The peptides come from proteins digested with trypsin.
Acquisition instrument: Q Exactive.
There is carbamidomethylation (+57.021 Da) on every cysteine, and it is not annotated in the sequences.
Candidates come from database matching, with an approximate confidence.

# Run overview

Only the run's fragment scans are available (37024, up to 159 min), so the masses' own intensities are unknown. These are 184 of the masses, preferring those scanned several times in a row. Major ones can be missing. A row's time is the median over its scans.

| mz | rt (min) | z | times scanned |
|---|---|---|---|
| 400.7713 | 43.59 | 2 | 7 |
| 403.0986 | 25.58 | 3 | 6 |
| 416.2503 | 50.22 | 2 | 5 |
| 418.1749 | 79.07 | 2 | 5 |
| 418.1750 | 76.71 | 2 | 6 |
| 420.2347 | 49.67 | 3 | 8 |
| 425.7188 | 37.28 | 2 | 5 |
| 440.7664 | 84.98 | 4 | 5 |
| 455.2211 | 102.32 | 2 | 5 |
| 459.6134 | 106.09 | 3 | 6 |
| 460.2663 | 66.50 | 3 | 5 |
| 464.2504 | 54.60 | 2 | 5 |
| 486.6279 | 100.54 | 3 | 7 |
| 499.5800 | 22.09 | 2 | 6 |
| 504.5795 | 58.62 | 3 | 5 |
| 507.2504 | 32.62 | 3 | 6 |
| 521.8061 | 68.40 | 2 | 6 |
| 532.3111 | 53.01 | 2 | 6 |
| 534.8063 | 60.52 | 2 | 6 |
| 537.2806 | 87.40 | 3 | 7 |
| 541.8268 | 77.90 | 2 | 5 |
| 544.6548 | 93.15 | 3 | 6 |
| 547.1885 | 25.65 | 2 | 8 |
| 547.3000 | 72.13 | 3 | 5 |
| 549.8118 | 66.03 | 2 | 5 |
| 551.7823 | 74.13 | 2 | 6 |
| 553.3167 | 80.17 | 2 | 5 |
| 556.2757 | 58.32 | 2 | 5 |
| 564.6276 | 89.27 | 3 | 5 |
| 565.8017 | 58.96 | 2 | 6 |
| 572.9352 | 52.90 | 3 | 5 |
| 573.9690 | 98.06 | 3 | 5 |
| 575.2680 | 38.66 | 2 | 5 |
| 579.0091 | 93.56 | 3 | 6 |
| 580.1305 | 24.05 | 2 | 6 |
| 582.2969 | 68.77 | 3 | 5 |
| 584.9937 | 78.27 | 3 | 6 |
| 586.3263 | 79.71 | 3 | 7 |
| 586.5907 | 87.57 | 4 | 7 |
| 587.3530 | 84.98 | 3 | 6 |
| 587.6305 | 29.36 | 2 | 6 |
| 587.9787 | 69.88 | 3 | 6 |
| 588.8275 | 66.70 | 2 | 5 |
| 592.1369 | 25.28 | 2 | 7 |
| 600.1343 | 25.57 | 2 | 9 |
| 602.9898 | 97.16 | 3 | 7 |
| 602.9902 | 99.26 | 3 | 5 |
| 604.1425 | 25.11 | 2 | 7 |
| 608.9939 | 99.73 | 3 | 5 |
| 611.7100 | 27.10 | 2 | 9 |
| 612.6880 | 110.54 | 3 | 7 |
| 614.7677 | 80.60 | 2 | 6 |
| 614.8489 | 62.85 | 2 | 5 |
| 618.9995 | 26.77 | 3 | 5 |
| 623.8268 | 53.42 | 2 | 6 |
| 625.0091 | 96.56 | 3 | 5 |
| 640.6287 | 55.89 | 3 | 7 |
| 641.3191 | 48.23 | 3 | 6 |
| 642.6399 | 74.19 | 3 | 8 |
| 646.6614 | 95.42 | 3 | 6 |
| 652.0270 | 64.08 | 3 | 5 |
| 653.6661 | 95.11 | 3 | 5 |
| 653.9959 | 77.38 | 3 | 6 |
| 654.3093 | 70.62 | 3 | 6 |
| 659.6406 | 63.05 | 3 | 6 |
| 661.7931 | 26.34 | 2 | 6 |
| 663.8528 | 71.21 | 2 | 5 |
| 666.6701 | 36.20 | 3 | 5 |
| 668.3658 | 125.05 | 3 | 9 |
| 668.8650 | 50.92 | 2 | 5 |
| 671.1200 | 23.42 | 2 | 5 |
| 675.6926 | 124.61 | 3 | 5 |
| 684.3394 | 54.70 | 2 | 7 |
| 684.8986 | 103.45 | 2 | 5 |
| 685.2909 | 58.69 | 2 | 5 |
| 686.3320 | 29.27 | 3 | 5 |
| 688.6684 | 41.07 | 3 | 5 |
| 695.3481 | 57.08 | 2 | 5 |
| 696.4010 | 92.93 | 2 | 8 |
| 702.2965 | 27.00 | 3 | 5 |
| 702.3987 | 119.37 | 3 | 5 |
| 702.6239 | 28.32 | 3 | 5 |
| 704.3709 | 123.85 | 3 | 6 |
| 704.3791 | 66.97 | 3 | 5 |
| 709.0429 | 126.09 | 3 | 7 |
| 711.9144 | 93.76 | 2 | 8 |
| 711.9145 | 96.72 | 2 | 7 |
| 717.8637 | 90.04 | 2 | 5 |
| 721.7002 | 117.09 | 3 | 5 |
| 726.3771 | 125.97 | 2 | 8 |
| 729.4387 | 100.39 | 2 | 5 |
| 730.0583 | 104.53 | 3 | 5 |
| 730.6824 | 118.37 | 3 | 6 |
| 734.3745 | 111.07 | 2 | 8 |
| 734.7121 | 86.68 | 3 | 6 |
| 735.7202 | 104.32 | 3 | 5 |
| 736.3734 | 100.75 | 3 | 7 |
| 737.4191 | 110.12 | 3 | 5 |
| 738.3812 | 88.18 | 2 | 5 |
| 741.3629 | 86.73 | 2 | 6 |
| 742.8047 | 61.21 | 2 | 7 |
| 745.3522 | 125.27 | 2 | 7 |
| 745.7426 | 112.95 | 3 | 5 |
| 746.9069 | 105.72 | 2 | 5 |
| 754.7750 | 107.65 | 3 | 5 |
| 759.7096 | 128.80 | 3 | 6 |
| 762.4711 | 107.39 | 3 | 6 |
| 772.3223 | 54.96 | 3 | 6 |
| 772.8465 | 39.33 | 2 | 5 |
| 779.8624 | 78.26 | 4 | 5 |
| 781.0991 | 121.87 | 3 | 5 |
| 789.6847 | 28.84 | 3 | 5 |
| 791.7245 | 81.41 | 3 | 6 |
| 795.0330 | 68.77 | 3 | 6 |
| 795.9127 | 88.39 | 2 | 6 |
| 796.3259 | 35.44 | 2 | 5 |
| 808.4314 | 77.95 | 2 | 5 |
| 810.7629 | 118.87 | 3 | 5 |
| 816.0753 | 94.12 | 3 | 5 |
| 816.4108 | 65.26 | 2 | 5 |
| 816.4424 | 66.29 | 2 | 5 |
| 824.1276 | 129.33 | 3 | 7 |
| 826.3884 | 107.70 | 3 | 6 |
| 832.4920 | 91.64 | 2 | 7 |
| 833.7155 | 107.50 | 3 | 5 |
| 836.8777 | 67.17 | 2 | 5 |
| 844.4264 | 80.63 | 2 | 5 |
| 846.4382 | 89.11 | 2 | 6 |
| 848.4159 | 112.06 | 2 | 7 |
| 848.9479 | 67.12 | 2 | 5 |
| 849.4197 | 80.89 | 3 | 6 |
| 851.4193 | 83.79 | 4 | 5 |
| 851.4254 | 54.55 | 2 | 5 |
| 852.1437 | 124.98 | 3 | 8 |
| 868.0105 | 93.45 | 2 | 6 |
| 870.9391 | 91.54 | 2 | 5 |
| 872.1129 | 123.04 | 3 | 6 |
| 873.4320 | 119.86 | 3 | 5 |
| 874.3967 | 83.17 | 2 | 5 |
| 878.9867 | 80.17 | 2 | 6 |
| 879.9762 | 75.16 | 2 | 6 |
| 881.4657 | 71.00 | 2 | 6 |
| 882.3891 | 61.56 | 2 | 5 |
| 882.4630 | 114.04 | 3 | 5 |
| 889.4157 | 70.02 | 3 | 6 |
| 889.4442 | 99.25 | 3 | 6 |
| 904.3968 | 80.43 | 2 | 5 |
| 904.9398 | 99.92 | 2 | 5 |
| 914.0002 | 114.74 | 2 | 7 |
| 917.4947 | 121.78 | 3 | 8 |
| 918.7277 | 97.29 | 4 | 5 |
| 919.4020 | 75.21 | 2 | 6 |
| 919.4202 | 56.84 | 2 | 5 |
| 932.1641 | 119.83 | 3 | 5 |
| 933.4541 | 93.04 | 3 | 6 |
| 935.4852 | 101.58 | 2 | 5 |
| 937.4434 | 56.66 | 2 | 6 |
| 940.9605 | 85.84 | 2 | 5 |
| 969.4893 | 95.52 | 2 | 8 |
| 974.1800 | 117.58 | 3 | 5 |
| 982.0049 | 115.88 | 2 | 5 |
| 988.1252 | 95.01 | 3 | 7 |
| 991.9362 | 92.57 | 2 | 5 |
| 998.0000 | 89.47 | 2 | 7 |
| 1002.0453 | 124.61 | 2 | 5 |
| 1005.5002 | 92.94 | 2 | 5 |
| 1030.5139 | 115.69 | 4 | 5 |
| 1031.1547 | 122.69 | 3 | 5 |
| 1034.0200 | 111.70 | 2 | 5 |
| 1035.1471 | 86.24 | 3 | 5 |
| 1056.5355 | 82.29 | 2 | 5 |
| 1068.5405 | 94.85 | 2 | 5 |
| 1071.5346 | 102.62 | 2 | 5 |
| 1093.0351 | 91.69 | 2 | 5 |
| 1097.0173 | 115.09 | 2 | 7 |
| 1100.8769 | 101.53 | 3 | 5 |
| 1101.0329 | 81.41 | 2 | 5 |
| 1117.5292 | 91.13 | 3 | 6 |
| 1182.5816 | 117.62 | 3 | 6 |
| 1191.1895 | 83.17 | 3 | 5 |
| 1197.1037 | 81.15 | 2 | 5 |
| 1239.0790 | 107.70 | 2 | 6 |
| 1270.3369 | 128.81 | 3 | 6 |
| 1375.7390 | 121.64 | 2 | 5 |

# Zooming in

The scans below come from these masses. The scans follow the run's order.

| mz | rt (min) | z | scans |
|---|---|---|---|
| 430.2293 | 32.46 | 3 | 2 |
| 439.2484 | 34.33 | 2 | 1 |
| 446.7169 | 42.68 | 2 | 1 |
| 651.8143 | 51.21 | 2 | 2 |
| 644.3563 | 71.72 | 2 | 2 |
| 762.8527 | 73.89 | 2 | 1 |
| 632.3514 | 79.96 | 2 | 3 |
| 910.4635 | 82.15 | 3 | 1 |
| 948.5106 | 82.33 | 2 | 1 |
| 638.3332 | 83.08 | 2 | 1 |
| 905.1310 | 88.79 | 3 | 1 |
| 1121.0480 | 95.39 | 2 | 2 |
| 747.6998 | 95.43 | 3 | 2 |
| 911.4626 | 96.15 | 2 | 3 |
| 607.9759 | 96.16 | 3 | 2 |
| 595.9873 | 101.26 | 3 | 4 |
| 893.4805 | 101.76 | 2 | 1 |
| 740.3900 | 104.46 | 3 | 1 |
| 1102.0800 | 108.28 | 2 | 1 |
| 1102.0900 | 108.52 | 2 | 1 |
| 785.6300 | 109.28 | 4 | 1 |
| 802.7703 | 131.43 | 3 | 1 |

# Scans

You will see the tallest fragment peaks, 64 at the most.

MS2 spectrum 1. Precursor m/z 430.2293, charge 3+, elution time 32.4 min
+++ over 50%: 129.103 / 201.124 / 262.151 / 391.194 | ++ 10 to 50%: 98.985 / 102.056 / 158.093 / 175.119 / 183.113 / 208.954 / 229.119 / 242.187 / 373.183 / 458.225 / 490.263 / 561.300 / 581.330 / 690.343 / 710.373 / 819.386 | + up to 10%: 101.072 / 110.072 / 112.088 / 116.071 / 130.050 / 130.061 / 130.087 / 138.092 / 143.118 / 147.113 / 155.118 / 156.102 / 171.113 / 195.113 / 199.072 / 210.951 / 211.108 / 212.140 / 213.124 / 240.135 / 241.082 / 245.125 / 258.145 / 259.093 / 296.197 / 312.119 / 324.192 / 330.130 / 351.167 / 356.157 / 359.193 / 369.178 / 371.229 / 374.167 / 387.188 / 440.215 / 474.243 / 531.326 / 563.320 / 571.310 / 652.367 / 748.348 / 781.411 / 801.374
Labelled peaks: [(391.194, "y3+"), (262.151, "y2+"), (201.124, "a2+"), (490.263, "y4+"), (102.056, "a1+"), (175.119, "y1+"), (819.386, "y7+"), (561.300, "y5+"), (373.183, "y3-H2O+"), (158.093, "y1-NH3+"), (710.373, "b6-H2O+"), (458.225, "internal KEEA"), (690.343, "y6+"), (242.187, "internal IK"), (581.330, "b5-H2O+"), (229.119, "b2+"), (781.411, "b7-H2O+"), (143.118, "internal AV-CO"), (245.125, "y2-NH3+"), (387.188, "internal KEE"), (211.108, "b2-H2O+"), (571.310, "y10-H2O++"), (240.135, "internal KE-H2O"), (258.145, "internal KE"), (369.178, "internal KEE-H2O"), (330.130, "internal EEA"), (374.167, "y3-NH3+"), (801.374, "y7-H2O+"), (171.113, "internal AV"), (112.088, "imm. R-NH3"), (324.192, "b3-H2O+"), (312.119, "internal EEA-H2O"), (259.093, "internal EE"), (241.082, "internal EE-H2O"), (371.229, "internal IKE"), (474.243, "y8++")]
Proposed peptide: EVIKEEAVESR
How sure: confident, 99%

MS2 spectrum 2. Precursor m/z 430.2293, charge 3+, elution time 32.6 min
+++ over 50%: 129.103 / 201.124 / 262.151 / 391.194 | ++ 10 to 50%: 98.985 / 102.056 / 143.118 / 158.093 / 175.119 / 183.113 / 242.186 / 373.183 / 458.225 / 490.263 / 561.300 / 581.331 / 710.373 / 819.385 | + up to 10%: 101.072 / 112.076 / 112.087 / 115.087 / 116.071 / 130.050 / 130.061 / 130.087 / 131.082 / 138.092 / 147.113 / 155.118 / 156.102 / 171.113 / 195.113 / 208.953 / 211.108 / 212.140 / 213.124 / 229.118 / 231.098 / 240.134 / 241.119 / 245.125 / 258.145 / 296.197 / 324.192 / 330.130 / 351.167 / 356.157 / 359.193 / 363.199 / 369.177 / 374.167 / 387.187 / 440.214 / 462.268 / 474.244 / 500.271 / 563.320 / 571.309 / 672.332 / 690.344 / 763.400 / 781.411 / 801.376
The same precursor as scan 1 and at about the same time. Recurring here: scan 1's y1+, y2+, y3+, y4+, y5+, y6+, y7+ and y8++.
Labelled peaks: [(391.194, "y3+"), (262.151, "y2+"), (201.124, "a2+"), (102.056, "a1+"), (490.263, "y4+"), (175.119, "y1+"), (819.385, "y7+"), (373.183, "y3-H2O+"), (710.373, "b6-H2O+"), (561.300, "y5+"), (158.093, "y1-NH3+"), (458.225, "internal KEEA"), (581.331, "b5-H2O+"), (242.186, "internal IK"), (143.118, "internal AV-CO"), (690.344, "y6+"), (781.411, "b7-H2O+"), (229.118, "b2+"), (245.125, "y2-NH3+"), (387.187, "internal KEE"), (240.134, "internal KE-H2O"), (369.177, "internal KEE-H2O"), (258.145, "internal KE"), (112.087, "imm. R-NH3"), (211.108, "b2-H2O+"), (330.130, "internal EEA"), (374.167, "y3-NH3+"), (171.113, "internal AV"), (571.309, "y10-H2O++"), (324.192, "b3-H2O+"), (672.332, "y6-H2O+"), (474.244, "y8++"), (500.271, "internal IKEE"), (801.376, "y7-H2O+")]
Proposed peptide: EVIKEEAVESR
How sure: confident, 99%

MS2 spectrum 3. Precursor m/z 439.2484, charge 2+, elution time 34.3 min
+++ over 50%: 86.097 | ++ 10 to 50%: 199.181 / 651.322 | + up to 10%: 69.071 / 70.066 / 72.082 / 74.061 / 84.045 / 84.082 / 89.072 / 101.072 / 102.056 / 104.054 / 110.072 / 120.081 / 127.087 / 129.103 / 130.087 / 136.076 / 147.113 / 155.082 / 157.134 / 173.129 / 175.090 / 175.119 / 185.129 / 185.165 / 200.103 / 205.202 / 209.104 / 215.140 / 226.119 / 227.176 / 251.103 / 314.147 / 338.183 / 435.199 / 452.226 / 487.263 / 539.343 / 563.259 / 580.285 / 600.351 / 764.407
Labelled peaks: [(86.097, "imm. L/I"), (651.322, "y5+"), (199.181, "a2+"), (227.176, "b2+"), (764.407, "y6+"), (175.119, "y1+"), (580.285, "y4+"), (136.076, "imm. Y"), (452.226, "y3+"), (101.072, "imm. Q"), (200.103, "internal AQ"), (84.045, "imm. Q-NH3"), (157.134, "internal LA-CO"), (435.199, "y3-NH3+"), (338.183, "y2+"), (185.129, "internal LA"), (314.147, "internal AQN"), (563.259, "y4-NH3+")]
Proposed peptide: ILAQNYR
How sure: confident, 99%

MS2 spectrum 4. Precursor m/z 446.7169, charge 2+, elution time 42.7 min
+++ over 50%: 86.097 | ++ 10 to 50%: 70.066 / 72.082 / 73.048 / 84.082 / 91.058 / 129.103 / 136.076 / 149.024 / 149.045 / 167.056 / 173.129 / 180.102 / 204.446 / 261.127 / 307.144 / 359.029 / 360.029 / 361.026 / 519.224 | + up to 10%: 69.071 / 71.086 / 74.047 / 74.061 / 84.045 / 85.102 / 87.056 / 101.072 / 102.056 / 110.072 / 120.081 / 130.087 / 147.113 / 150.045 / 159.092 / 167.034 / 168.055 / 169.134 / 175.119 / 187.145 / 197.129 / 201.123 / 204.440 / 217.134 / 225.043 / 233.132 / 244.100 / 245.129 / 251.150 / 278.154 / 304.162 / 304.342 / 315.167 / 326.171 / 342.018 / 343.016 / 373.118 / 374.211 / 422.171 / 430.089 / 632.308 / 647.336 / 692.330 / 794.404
Labelled peaks: [(86.097, "imm. L/I"), (70.066, "imm. P"), (519.224, "y4+"), (307.144, "y2+"), (261.127, "b2+"), (129.103, "y1-H2O+"), (84.082, "imm. K-NH3"), (147.113, "y1+"), (632.308, "y5+"), (197.129, "b2-CH4SO+"), (130.087, "y1-NH3+"), (233.132, "a2+"), (422.171, "y3+"), (373.118, "internal PDC"), (374.211, "b3+"), (326.171, "internal IPD")]
Proposed peptide: IM(+15.99)IPDCK
How sure: confident, 99%

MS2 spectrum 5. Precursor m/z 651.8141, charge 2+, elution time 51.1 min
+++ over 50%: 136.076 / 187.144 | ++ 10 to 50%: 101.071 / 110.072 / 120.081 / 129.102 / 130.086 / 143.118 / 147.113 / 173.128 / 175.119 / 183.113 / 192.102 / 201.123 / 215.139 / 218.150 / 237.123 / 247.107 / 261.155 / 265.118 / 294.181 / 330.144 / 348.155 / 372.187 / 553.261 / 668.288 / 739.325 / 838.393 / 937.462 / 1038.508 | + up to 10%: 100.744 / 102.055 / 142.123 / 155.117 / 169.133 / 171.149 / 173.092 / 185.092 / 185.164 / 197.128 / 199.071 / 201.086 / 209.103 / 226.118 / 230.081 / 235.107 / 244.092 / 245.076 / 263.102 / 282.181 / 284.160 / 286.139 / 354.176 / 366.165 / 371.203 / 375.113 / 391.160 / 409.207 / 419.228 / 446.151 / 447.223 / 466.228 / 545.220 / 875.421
Labelled peaks: [(136.076, "imm. Y"), (838.393, "y8+"), (129.102, "y1-H2O+"), (237.123, "a2+"), (348.155, "b3-H2O+"), (294.181, "y2+"), (739.325, "y7+"), (173.128, "internal TV-CO"), (147.113, "y1+"), (247.107, "b2-H2O+"), (553.261, "y5+"), (201.123, "internal TV"), (120.081, "imm. F"), (1038.508, "y10+"), (130.086, "y1-NH3+"), (265.118, "b2+"), (937.462, "y9+"), (668.288, "y6+"), (183.113, "internal TV-H2O"), (447.223, "b4-H2O+"), (466.228, "y4+"), (409.207, "y3+"), (235.107, "internal DF-CO"), (375.113, "internal DSGD"), (366.165, "b3+"), (263.102, "internal DF"), (286.139, "internal VAD")]
Proposed peptide: YTTVVADSGDFK
How sure: confident, 99%

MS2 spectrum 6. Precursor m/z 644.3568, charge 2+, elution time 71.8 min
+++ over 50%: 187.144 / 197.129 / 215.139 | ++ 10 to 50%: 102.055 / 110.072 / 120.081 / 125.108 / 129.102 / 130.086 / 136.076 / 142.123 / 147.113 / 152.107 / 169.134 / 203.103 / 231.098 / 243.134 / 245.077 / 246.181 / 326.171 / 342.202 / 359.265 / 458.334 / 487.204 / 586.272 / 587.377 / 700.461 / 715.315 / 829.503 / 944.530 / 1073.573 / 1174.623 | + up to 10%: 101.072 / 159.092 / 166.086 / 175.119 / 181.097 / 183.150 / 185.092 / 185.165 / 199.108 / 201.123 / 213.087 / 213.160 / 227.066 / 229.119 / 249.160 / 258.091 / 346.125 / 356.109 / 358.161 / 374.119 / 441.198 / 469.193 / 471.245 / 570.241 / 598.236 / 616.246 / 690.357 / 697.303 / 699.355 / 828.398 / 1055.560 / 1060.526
Labelled peaks: [(187.144, "a2+"), (197.129, "b2-H2O+"), (215.139, "b2+"), (147.113, "y1+"), (944.530, "y8+"), (1073.573, "y9+"), (246.181, "y2+"), (203.103, "internal TE-CO"), (102.055, "imm. E"), (359.265, "y3+"), (129.102, "y1-H2O+"), (587.377, "y5+"), (458.334, "y4+"), (231.098, "internal TE"), (700.461, "y6+"), (130.086, "y1-NH3+"), (1174.623, "y10+"), (487.204, "internal EDEL"), (829.503, "y7+"), (245.077, "internal ED"), (243.134, "internal EL"), (326.171, "b3-H2O+"), (342.202, "internal LEV"), (346.125, "internal TED"), (1055.560, "y9-H2O+"), (213.087, "internal TE-H2O"), (185.165, "internal VI-CO"), (358.161, "internal DEL"), (356.109, "internal EDE-H2O"), (229.119, "internal EV"), (213.160, "internal VI"), (441.198, "b4-H2O+"), (201.123, "internal EV-CO"), (570.241, "b5-H2O+"), (227.066, "internal ED-H2O"), (471.245, "internal ELEV"), (374.119, "internal EDE")]
Proposed peptide: LTEDELEVIVK
How sure: confident, 99%

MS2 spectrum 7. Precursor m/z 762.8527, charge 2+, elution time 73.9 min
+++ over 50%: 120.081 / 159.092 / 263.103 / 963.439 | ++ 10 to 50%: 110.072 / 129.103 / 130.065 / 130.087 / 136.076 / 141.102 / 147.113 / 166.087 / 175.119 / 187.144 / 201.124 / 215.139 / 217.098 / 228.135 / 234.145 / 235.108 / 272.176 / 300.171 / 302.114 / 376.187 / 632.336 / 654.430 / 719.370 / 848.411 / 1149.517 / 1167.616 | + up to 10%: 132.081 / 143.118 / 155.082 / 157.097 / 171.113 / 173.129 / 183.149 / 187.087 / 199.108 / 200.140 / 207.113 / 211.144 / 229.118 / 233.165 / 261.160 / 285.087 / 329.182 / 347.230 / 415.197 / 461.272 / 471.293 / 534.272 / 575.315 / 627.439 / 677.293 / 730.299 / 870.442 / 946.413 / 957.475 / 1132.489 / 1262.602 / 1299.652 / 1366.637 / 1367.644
Labelled peaks: [(263.103, "b2+"), (120.081, "imm. F"), (159.092, "imm. W"), (963.439, "y9+"), (1149.517, "y10+"), (235.108, "a2+"), (234.145, "y2+"), (719.370, "y7+"), (129.103, "y1-H2O+"), (147.113, "y1+"), (376.187, "b3+"), (848.411, "y8+"), (632.336, "y6+"), (201.124, "internal LS"), (300.171, "internal LW"), (272.176, "internal LW-CO"), (228.135, "internal NL"), (130.087, "y1-NH3+"), (302.114, "internal WD"), (200.140, "internal NL-CO"), (347.230, "y3+"), (575.315, "y5+"), (173.129, "internal LS-CO"), (415.197, "internal DLW"), (677.293, "b5+"), (229.118, "internal DL"), (946.413, "y9-NH3+"), (1132.489, "y10-NH3+"), (461.272, "y4+"), (1262.602, "y11+")]
Proposed peptide: FDLWDESGNNLSK
How sure: confident, 99%

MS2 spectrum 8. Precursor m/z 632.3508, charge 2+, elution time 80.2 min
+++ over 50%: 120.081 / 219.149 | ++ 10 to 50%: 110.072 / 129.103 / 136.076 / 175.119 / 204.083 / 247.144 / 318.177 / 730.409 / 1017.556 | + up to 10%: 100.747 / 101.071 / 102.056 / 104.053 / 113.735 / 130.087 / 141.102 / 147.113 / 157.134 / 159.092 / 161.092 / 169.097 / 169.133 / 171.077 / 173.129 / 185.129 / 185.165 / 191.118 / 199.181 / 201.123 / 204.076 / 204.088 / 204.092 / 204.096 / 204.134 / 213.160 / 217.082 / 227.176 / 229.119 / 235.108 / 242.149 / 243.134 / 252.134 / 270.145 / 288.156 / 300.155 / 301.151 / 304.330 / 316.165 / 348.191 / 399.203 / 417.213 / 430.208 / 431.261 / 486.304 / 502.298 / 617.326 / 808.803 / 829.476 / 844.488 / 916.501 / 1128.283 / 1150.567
Labelled peaks: [(120.081, "imm. F"), (219.149, "a2+"), (129.103, "y1-H2O+"), (247.144, "b2+"), (1017.556, "y10+"), (730.409, "y7+"), (318.177, "y3+"), (502.298, "y5+"), (201.123, "internal VT"), (147.113, "y1+"), (270.145, "internal VTS-H2O"), (916.501, "y9+"), (157.134, "internal AL-CO"), (185.129, "internal AL"), (829.476, "y8+"), (431.261, "y4+"), (185.165, "internal VL-CO"), (417.213, "b4-H2O+"), (617.326, "y6+"), (348.191, "b3+"), (300.155, "internal LDA"), (213.160, "internal VL"), (204.134, "y2+"), (173.129, "internal VT-CO"), (288.156, "internal VTS"), (130.087, "y1-NH3+"), (301.151, "y3-NH3+"), (229.119, "internal LD")]
Proposed peptide: FVTSVLDALNGK
How sure: confident, 99%

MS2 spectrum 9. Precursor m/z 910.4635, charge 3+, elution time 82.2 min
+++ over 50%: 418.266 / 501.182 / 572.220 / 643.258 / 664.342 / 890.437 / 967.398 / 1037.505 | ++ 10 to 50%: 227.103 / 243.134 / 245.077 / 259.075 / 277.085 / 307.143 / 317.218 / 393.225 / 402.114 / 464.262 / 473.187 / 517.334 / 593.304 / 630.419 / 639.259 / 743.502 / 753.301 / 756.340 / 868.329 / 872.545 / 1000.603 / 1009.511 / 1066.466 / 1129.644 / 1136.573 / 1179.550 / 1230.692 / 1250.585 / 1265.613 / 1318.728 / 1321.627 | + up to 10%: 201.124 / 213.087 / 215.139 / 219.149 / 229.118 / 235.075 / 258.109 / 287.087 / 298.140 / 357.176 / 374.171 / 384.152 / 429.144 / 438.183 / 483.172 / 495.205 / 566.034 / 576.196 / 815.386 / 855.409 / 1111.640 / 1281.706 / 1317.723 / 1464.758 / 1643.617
Labelled peaks: [(664.342, "b7+"), (418.266, "y4+"), (890.437, "b9+"), (1037.505, "b10+"), (630.419, "y6+"), (1000.603, "y9+"), (593.304, "b6+"), (317.218, "y3+"), (517.334, "y5+"), (1136.573, "b11+"), (872.545, "y8+"), (1129.644, "y10+"), (464.262, "b5+"), (277.085, "internal EM(+15.99)"), (393.225, "b4+"), (743.502, "y7+"), (1009.511, "a10+"), (259.075, "internal EM(+15.99)-H2O"), (1265.613, "b12+"), (1230.692, "y11+"), (227.103, "internal PE"), (243.134, "internal EI"), (229.118, "internal VE"), (258.109, "internal EQ"), (374.171, "internal PEF"), (1317.723, "y12+"), (201.124, "y4-NH3++"), (1464.758, "y13+"), (298.140, "internal EAP"), (235.075, "internal M(+15.99)S"), (215.139, "internal EI-CO"), (1111.640, "y10-H2O+")]
Proposed peptide: AAIHAEAPEFVEM(+15.99)STEQEILVTGIK
How sure: confident, 99%

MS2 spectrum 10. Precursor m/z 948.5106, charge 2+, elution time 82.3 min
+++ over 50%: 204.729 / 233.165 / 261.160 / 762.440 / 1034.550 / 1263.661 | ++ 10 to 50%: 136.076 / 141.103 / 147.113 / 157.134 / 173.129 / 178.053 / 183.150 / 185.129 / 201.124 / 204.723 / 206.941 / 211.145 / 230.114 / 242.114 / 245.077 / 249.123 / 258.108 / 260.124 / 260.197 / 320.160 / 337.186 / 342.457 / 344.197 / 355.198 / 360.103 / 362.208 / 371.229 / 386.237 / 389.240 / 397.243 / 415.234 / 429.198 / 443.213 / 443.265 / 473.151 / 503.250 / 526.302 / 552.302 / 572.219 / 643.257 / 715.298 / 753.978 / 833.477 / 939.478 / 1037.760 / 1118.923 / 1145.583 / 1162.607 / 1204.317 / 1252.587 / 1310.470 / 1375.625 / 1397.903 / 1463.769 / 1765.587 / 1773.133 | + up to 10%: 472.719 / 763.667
Labelled peaks: [(762.440, "y6+"), (1263.661, "y11+"), (261.160, "b2+"), (233.165, "a2+"), (1034.550, "y9+"), (344.197, "b3-H2O+"), (1463.769, "y13+"), (260.197, "y2+"), (147.113, "y1+"), (136.076, "imm. Y"), (173.129, "internal SL-CO"), (371.229, "y3-H2O+"), (1145.583, "y10-NH3+"), (503.250, "internal PLYE"), (249.123, "internal FT"), (833.477, "y7+"), (260.124, "internal TAS"), (552.302, "y4+"), (362.208, "b3+"), (1162.607, "y10+"), (389.240, "y3+"), (415.234, "b4-H2O+"), (201.124, "internal SL"), (242.114, "internal TAS-H2O"), (211.145, "internal PL"), (230.114, "internal TQ"), (183.150, "internal PL-CO"), (320.160, "internal FTA")]
Proposed peptide: LFTASLTQSNAPLYELK
How sure: confident, 99%

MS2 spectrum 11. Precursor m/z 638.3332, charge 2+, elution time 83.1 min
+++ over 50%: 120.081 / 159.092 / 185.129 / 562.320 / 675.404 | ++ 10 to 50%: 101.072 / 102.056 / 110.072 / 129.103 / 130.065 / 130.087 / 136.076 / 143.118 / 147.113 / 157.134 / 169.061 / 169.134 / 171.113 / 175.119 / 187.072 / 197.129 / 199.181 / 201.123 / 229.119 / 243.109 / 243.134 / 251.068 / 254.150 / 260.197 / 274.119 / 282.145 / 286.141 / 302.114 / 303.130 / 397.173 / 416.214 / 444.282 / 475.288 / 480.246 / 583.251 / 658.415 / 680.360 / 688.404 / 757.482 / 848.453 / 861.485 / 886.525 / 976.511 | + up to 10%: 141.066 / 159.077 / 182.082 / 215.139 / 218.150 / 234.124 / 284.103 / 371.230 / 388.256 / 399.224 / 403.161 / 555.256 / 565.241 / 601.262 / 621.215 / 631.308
Labelled peaks: [(562.320, "y5+"), (675.404, "y6+"), (159.092, "imm. W"), (187.072, "b2+"), (861.485, "y7+"), (147.113, "y1+"), (976.511, "y8+"), (475.288, "y4+"), (129.103, "y1-H2O+"), (260.197, "y2+"), (130.087, "y1-NH3+"), (101.072, "imm. Q"), (397.173, "b4-H2O+"), (282.145, "b3-H2O+"), (169.061, "b2-H2O+"), (102.056, "a1+"), (302.114, "internal DW"), (229.119, "internal LD"), (583.251, "b5-H2O+"), (143.118, "internal GL-CO"), (274.119, "internal DW-CO"), (201.123, "internal LS"), (480.246, "y8-NH3++"), (303.130, "internal SSQ"), (171.113, "internal GL"), (416.214, "internal LSSQ"), (286.141, "internal GLD"), (388.256, "y3+"), (159.077, "a2+"), (371.230, "y3-NH3+"), (601.262, "b5+")]
Proposed peptide: EGLDWLSSQLK
How sure: confident, 99%

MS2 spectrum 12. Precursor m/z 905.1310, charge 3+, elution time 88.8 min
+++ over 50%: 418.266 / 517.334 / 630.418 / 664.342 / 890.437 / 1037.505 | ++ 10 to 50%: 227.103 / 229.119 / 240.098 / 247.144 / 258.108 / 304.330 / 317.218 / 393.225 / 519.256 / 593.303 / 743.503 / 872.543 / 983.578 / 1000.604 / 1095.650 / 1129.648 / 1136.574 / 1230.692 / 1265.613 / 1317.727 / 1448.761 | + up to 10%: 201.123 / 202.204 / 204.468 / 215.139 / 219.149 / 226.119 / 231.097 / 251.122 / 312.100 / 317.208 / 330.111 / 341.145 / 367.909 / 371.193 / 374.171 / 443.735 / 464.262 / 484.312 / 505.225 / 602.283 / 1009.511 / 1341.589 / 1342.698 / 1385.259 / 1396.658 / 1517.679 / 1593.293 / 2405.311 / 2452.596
Against scan 9, this peptide measures about 16.00 Da lighter. The peaks in common include scan 9's y5+, y6+, y7+, y8+, y9+, y10+, y11+ and y12+. Moved by the same mass: scan 9's y13+ to 1448.761.
Labelled peaks: [(1037.505, "b10+"), (418.266, "y4+"), (664.342, "b7+"), (890.437, "b9+"), (517.334, "y5+"), (630.418, "y6+"), (1136.574, "b11+"), (593.303, "b6+"), (872.543, "y8+"), (317.218, "y3+"), (1000.604, "y9+"), (1129.648, "y10+"), (1265.613, "b12+"), (1317.727, "y12+"), (229.119, "internal VE"), (743.503, "y7+"), (1230.692, "y11+"), (393.225, "b4+"), (227.103, "internal PE"), (258.108, "internal EQ"), (519.256, "b10++"), (1448.761, "y13+"), (247.144, "internal FV"), (240.098, "internal EQ-H2O"), (983.578, "y9-NH3+"), (602.283, "internal PEFVE"), (1396.658, "b13+"), (464.262, "b5+"), (201.123, "y4-NH3++"), (371.193, "internal QEI"), (374.171, "internal PEF"), (1009.511, "a10+"), (219.149, "internal FV-CO"), (231.097, "internal TE")]
Proposed peptide: AAIHAEAPEFVEMSTEQEILVTGIK
How sure: confident, 99%

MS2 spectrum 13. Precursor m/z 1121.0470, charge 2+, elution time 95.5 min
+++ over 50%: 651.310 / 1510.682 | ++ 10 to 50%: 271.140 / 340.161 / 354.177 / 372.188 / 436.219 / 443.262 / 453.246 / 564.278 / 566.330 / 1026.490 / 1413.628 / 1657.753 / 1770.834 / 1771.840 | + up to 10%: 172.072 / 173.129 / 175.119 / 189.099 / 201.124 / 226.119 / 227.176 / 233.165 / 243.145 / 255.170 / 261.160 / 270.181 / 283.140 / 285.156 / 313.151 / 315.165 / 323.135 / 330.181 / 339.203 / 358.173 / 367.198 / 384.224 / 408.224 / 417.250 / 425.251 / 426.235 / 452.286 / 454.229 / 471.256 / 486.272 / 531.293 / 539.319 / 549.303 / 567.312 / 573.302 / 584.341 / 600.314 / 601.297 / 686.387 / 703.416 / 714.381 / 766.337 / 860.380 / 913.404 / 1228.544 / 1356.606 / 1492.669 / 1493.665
Labelled peaks: [(1510.682, "y14+"), (651.310, "y5+"), (271.140, "internal NGV"), (453.246, "b5-H2O+"), (1657.753, "y15+"), (1771.840, "y16+ isotope"), (1770.834, "y16+"), (372.188, "b4+"), (566.330, "b6-H2O+"), (1026.490, "y8+"), (443.262, "a5+"), (354.177, "b4-H2O+"), (564.278, "y4+"), (1413.628, "y13+"), (173.129, "a2+"), (384.224, "internal INGV"), (175.119, "y1+"), (172.072, "internal NG"), (201.124, "b2+"), (454.229, "b5-NH3+"), (471.256, "b5+"), (766.337, "y6+"), (1493.665, "y14-NH3+"), (283.140, "internal PGGA"), (315.165, "b3+"), (1356.606, "y12+"), (913.404, "y7+"), (1492.669, "y14-H2O+"), (567.312, "b6-NH3+"), (270.181, "internal GVL"), (1228.544, "y10+"), (285.156, "internal ING"), (233.165, "internal LF-CO"), (584.341, "b6+"), (714.381, "b7-NH3+"), (261.160, "internal LF"), (417.250, "internal GVLF")]
Proposed peptide: SINGVLFPGGASDLFDSPYER
How sure: confident, 99%

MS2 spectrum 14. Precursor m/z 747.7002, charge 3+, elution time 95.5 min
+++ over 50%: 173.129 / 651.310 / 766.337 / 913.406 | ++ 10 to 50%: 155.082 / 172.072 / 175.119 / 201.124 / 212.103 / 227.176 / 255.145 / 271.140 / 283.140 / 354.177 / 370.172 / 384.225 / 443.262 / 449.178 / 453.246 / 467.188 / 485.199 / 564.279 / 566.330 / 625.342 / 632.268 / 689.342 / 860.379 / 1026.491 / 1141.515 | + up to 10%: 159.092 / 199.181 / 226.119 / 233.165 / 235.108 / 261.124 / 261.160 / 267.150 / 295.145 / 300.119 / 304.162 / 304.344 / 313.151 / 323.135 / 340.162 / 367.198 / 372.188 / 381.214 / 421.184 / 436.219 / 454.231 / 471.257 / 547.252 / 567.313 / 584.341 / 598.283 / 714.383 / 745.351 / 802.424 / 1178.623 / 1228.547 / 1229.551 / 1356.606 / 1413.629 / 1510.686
Same neutral mass as scan 13, in a different charge state and at about the same time. The peaks in common include scan 13's y5+, y6+, y7+, y8+, y10+, y12+, y13+ and y14+.
Labelled peaks: [(651.310, "y5+"), (766.337, "y6+"), (913.406, "y7+"), (173.129, "a2+"), (485.199, "internal PGGASD"), (564.279, "y4+"), (175.119, "y1+"), (453.246, "b5-H2O+"), (271.140, "internal NGV"), (201.124, "b2+"), (212.103, "internal PGG"), (1026.491, "y8+"), (283.140, "internal PGGA"), (155.082, "internal PG"), (566.330, "b6-H2O+"), (354.177, "b4-H2O+"), (1141.515, "y9+"), (384.225, "internal INGV"), (172.072, "internal NG"), (370.172, "internal PGGAS"), (443.262, "a5+"), (372.188, "b4+"), (471.257, "b5+"), (454.231, "b5-NH3+"), (1413.629, "y13+"), (261.124, "internal PY"), (233.165, "internal LF-CO"), (1228.547, "y10+"), (714.383, "b7-NH3+"), (1510.686, "y14+"), (261.160, "internal LF"), (304.162, "y2+"), (300.119, "internal DSP"), (547.252, "y4-NH3+"), (1356.606, "y12+"), (584.341, "b6+"), (567.313, "b6-NH3+")]
Proposed peptide: SINGVLFPGGASDLFDSPYER
How sure: confident, 99%

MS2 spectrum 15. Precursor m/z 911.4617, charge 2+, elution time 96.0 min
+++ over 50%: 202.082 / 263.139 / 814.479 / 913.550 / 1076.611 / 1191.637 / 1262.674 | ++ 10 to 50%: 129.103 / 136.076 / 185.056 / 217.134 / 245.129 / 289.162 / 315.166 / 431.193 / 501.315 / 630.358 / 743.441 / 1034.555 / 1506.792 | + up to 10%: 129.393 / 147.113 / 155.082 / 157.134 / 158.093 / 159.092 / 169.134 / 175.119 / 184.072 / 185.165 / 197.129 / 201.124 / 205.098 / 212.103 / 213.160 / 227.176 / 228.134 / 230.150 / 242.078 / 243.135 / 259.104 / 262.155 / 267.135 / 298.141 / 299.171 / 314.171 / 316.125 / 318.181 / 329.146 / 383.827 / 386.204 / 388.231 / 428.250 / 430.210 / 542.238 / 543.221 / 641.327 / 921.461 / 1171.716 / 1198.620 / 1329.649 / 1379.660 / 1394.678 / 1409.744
Labelled peaks: [(202.082, "b2+"), (814.479, "y8+"), (1191.637, "y11+"), (263.139, "internal YV"), (1262.674, "y12+"), (1076.611, "y10+"), (913.550, "y9+"), (289.162, "y3+"), (630.358, "y6+"), (217.134, "internal PF-CO"), (501.315, "y5+"), (743.441, "y7+"), (1506.792, "y14+"), (431.193, "internal PFAD"), (136.076, "imm. Y"), (245.129, "internal PF"), (185.056, "b2-NH3+"), (243.135, "internal LE"), (212.103, "internal GGP"), (316.125, "b4+"), (388.231, "y4+"), (155.082, "internal GP"), (175.119, "y1+"), (314.171, "internal ALE"), (1409.744, "y13+"), (185.165, "internal LV-CO"), (542.238, "b6-H2O+"), (543.221, "b6-NH3+"), (259.104, "b3+"), (242.078, "b3-NH3+"), (184.072, "b2-H2O+"), (213.160, "internal LV"), (158.093, "y1-NH3+")]
Proposed peptide: NSGGPFADYVALELVGGR
How sure: confident, 99%

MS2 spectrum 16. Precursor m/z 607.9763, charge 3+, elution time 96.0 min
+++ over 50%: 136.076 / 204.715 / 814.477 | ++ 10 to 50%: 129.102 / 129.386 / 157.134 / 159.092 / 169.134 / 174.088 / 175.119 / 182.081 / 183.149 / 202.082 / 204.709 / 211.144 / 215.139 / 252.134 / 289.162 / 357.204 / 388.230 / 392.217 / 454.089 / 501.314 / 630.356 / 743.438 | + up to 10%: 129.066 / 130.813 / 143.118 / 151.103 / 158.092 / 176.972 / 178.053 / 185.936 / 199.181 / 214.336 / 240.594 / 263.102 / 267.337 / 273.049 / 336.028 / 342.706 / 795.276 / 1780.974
Same neutral mass as scan 15, in a different charge state and at about the same time. Recurring here: that scan's b2+, y1+, y3+, y4+, y5+, y6+, y7+ and y8+.
Labelled peaks: [(136.076, "imm. Y"), (814.477, "y8+"), (289.162, "y3+"), (501.314, "y5+"), (388.230, "y4+"), (630.356, "y6+"), (202.082, "b2+"), (175.119, "y1+"), (743.438, "y7+"), (174.088, "a2+"), (158.092, "y1-NH3+")]
Proposed peptide: NSGGPFADYVALELVGGR
How sure: fairly confident, 90%

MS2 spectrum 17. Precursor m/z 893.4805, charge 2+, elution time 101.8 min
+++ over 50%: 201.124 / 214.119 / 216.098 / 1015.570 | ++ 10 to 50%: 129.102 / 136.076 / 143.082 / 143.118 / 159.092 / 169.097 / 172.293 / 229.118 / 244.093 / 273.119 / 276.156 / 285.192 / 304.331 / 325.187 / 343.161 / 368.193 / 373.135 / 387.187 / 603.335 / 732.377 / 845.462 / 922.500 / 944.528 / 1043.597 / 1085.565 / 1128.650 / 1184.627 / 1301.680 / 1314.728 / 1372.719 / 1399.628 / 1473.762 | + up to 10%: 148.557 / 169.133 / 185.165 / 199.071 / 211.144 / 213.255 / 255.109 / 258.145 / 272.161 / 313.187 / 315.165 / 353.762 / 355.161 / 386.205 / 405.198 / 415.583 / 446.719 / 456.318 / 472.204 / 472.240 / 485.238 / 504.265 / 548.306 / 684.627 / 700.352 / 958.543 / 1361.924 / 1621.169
Labelled peaks: [(214.119, "b3+"), (143.082, "b2+"), (1473.762, "y13+"), (944.528, "y8+"), (1372.719, "y12+"), (1301.680, "y11+"), (1043.597, "y9+"), (285.192, "a4+"), (387.187, "y3-H2O+"), (732.377, "y6+"), (129.102, "y1-H2O+"), (603.335, "y5+"), (845.462, "y7+"), (276.156, "y2+"), (313.187, "b4+"), (258.145, "y2-H2O+"), (504.265, "y4+"), (272.161, "internal AVT"), (405.198, "y3+")]
Proposed peptide: AAAVTAEEVVLEVVEEK
How sure: confident, 99%

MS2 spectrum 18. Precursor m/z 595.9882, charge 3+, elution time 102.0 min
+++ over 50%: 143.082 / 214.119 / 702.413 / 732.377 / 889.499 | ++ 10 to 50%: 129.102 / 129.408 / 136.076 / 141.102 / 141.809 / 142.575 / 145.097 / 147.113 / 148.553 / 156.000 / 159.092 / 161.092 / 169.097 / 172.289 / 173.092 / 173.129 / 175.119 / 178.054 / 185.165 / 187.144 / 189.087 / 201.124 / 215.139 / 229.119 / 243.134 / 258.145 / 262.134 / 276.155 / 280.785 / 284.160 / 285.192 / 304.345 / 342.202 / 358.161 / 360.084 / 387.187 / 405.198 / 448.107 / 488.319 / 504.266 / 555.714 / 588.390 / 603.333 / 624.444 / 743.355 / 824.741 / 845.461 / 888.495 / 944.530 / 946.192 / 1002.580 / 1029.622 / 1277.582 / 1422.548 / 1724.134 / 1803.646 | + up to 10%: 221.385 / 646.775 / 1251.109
Same neutral mass as scan 17, at another charge and at about the same time. Shared peaks include scan 17's b3+, y2+, y3+, y4+, y5+, y6+, y7+ and y8+.
Labelled peaks: [(143.082, "b2+"), (732.377, "y6+"), (214.119, "b3+"), (743.355, "b8+"), (845.461, "y7+"), (387.187, "y3-H2O+"), (358.161, "internal EEV"), (276.155, "y2+"), (944.530, "y8+"), (405.198, "y3+"), (603.333, "y5+"), (147.113, "y1+"), (129.102, "y1-H2O+"), (342.202, "internal VLE"), (258.145, "y2-H2O+"), (504.266, "y4+")]
Proposed peptide: AAAVTAEEVVLEVVEEK
How sure: confident, 99%

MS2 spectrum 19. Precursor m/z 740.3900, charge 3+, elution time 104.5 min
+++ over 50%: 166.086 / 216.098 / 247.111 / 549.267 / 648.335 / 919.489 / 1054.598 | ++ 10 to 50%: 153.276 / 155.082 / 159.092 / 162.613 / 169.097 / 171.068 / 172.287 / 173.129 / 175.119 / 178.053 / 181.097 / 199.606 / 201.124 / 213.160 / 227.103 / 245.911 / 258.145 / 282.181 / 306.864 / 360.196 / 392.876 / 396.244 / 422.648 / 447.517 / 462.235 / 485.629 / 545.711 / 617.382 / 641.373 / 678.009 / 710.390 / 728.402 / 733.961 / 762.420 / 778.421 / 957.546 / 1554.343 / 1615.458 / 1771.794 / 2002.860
Labelled peaks: [(247.111, "b2+"), (919.489, "y8+"), (549.267, "y4+"), (648.335, "y5+"), (462.235, "y3+"), (728.402, "b7+"), (258.145, "y2-H2O+"), (159.092, "imm. W"), (641.373, "b6+"), (282.181, "internal LPA"), (710.390, "b7-H2O+"), (360.196, "b3+")]
Proposed peptide: VM(+15.99)LPALSPTMELGTIVSWEK as its M+1 isotope
How sure: fairly confident, 90%

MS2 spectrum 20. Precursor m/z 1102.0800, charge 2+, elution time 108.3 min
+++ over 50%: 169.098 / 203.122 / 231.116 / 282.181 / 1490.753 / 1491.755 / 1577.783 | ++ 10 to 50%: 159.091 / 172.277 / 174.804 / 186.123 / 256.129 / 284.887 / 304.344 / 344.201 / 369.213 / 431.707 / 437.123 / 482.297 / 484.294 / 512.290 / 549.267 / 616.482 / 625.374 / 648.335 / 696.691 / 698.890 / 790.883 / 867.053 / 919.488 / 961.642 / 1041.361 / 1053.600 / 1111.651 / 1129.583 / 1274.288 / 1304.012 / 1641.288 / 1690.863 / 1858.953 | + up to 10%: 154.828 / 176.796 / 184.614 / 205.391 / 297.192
Labelled peaks: [(1491.755, "y13+ isotope"), (231.116, "b2+"), (282.181, "internal LPA"), (1490.753, "y13+"), (1577.783, "y14+"), (203.122, "a2+"), (512.290, "b5+"), (549.267, "y4+"), (369.213, "internal PALS"), (1858.953, "y17+"), (1690.863, "y15+"), (919.488, "y8+"), (648.335, "y5+"), (625.374, "b6+"), (484.294, "a5+"), (159.091, "imm. W"), (344.201, "b3+")]
Proposed peptide: VMLPALSPTMELGTIVSWEK as its M+1 isotope
How sure: fairly confident, 90%

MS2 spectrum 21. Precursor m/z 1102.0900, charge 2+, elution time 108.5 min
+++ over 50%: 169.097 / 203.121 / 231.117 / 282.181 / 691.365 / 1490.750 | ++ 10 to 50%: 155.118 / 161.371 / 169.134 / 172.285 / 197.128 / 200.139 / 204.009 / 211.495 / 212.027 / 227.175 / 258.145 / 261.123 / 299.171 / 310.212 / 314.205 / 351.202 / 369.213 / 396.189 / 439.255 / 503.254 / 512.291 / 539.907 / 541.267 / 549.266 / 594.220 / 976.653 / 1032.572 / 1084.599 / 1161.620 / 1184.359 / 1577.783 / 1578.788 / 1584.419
Labelled peaks: [(231.117, "b2+"), (1490.750, "y13+"), (282.181, "internal LPA"), (203.121, "a2+"), (549.266, "y4+"), (1578.788, "y14+ isotope"), (512.291, "b5+"), (1577.783, "y14+"), (369.213, "internal PALS"), (1032.572, "y9+"), (1161.620, "y10+"), (258.145, "y2-H2O+"), (314.205, "internal TIV")]
Proposed peptide: VMLPALSPTMELGTIVSWEK as its M+1 isotope
How sure: fairly confident, 90%

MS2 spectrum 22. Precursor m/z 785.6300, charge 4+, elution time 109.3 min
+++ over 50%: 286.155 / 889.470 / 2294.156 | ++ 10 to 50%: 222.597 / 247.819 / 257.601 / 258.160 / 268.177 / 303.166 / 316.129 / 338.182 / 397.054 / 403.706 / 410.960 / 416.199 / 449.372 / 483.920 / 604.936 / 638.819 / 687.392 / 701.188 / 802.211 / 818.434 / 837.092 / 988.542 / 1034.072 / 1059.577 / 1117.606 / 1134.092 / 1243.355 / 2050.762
Labelled peaks: [(286.155, "b2+"), (889.470, "y7+"), (258.160, "a2+"), (818.434, "y6+"), (988.542, "y8+"), (1059.577, "y9+"), (338.182, "y2+"), (687.392, "y5+")]
Proposed peptide: VWELADIDKDGMLDSDEFAVAMHLVYR as its M+1 isotope
How sure: fairly confident, 90%

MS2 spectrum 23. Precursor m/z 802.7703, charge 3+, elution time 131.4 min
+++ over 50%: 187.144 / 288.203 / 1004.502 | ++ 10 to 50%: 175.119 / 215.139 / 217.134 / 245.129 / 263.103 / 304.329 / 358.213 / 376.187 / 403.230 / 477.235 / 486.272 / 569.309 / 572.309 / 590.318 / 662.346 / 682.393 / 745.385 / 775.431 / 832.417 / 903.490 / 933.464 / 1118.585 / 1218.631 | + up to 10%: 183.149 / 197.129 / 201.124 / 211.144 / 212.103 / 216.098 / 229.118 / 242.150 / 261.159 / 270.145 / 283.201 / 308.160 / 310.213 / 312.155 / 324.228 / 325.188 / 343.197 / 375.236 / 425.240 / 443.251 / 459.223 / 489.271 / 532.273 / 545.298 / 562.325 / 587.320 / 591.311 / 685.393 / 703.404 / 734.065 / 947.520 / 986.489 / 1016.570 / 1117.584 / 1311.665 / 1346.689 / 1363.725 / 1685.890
Labelled peaks: [(187.144, "a2+"), (1004.502, "y9+"), (288.203, "y2+"), (215.139, "b2+"), (933.464, "y8+"), (245.129, "internal PF"), (486.272, "internal PFLQ"), (376.187, "internal LFD"), (175.119, "y1+"), (832.417, "y7+"), (358.213, "internal IPF"), (590.318, "b5+"), (572.309, "b5-H2O+"), (217.134, "internal PF-CO"), (745.385, "y6+"), (1218.631, "y11+"), (263.103, "internal FD"), (403.230, "y3+"), (477.235, "b4+"), (1118.585, "y10+ isotope"), (1117.584, "y10+"), (459.223, "b4-H2O+"), (703.404, "b6+"), (324.228, "internal LIP"), (201.124, "internal DL-CO"), (562.325, "a5+"), (587.320, "internal PFLQT"), (532.273, "y4+"), (211.144, "internal IP"), (242.150, "internal LQ"), (183.149, "internal IP-CO"), (1346.689, "y12+"), (489.271, "internal LFDL"), (685.393, "b6-H2O+"), (986.489, "y9-H2O+"), (197.129, "b2-H2O+"), (229.118, "internal DL"), (325.188, "internal LQT-H2O"), (261.159, "internal LF"), (1685.890, "y15-H2O+"), (343.197, "internal LQT"), (947.520, "b8+")]
Proposed peptide: TLFDLIPFLQTIATSNVEDIR
How sure: confident, 99%

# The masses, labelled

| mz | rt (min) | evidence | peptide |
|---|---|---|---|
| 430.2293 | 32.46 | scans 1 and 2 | EVIKEEAVESR |
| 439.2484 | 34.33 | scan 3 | ILAQNYR |
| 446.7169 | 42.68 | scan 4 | IM(+15.99)IPDCK |
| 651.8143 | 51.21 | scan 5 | YTTVVADSGDFK |
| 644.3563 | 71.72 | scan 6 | LTEDELEVIVK |
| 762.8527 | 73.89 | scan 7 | FDLWDESGNNLSK |
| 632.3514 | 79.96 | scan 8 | FVTSVLDALNGK |
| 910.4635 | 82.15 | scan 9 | AAIHAEAPEFVEM(+15.99)STEQEILVTGIK |
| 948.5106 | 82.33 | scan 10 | LFTASLTQSNAPLYELK |
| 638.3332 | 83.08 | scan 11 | EGLDWLSSQLK |
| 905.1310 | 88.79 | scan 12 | AAIHAEAPEFVEMSTEQEILVTGIK |
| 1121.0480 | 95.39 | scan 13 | SINGVLFPGGASDLFDSPYER |
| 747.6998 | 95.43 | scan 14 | SINGVLFPGGASDLFDSPYER |
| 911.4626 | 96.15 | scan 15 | NSGGPFADYVALELVGGR |
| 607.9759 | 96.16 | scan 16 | NSGGPFADYVALELVGGR |
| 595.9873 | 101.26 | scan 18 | AAAVTAEEVVLEVVEEK |
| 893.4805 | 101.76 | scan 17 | AAAVTAEEVVLEVVEEK |
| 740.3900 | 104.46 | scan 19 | VM(+15.99)LPALSPTMELGTIVSWEK as its M+1 isotope |
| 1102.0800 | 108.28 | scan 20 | VMLPALSPTMELGTIVSWEK as its M+1 isotope |
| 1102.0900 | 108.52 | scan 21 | VMLPALSPTMELGTIVSWEK as its M+1 isotope |
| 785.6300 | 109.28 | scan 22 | VWELADIDKDGMLDSDEFAVAMHLVYR as its M+1 isotope |
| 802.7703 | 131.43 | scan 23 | TLFDLIPFLQTIATSNVEDIR |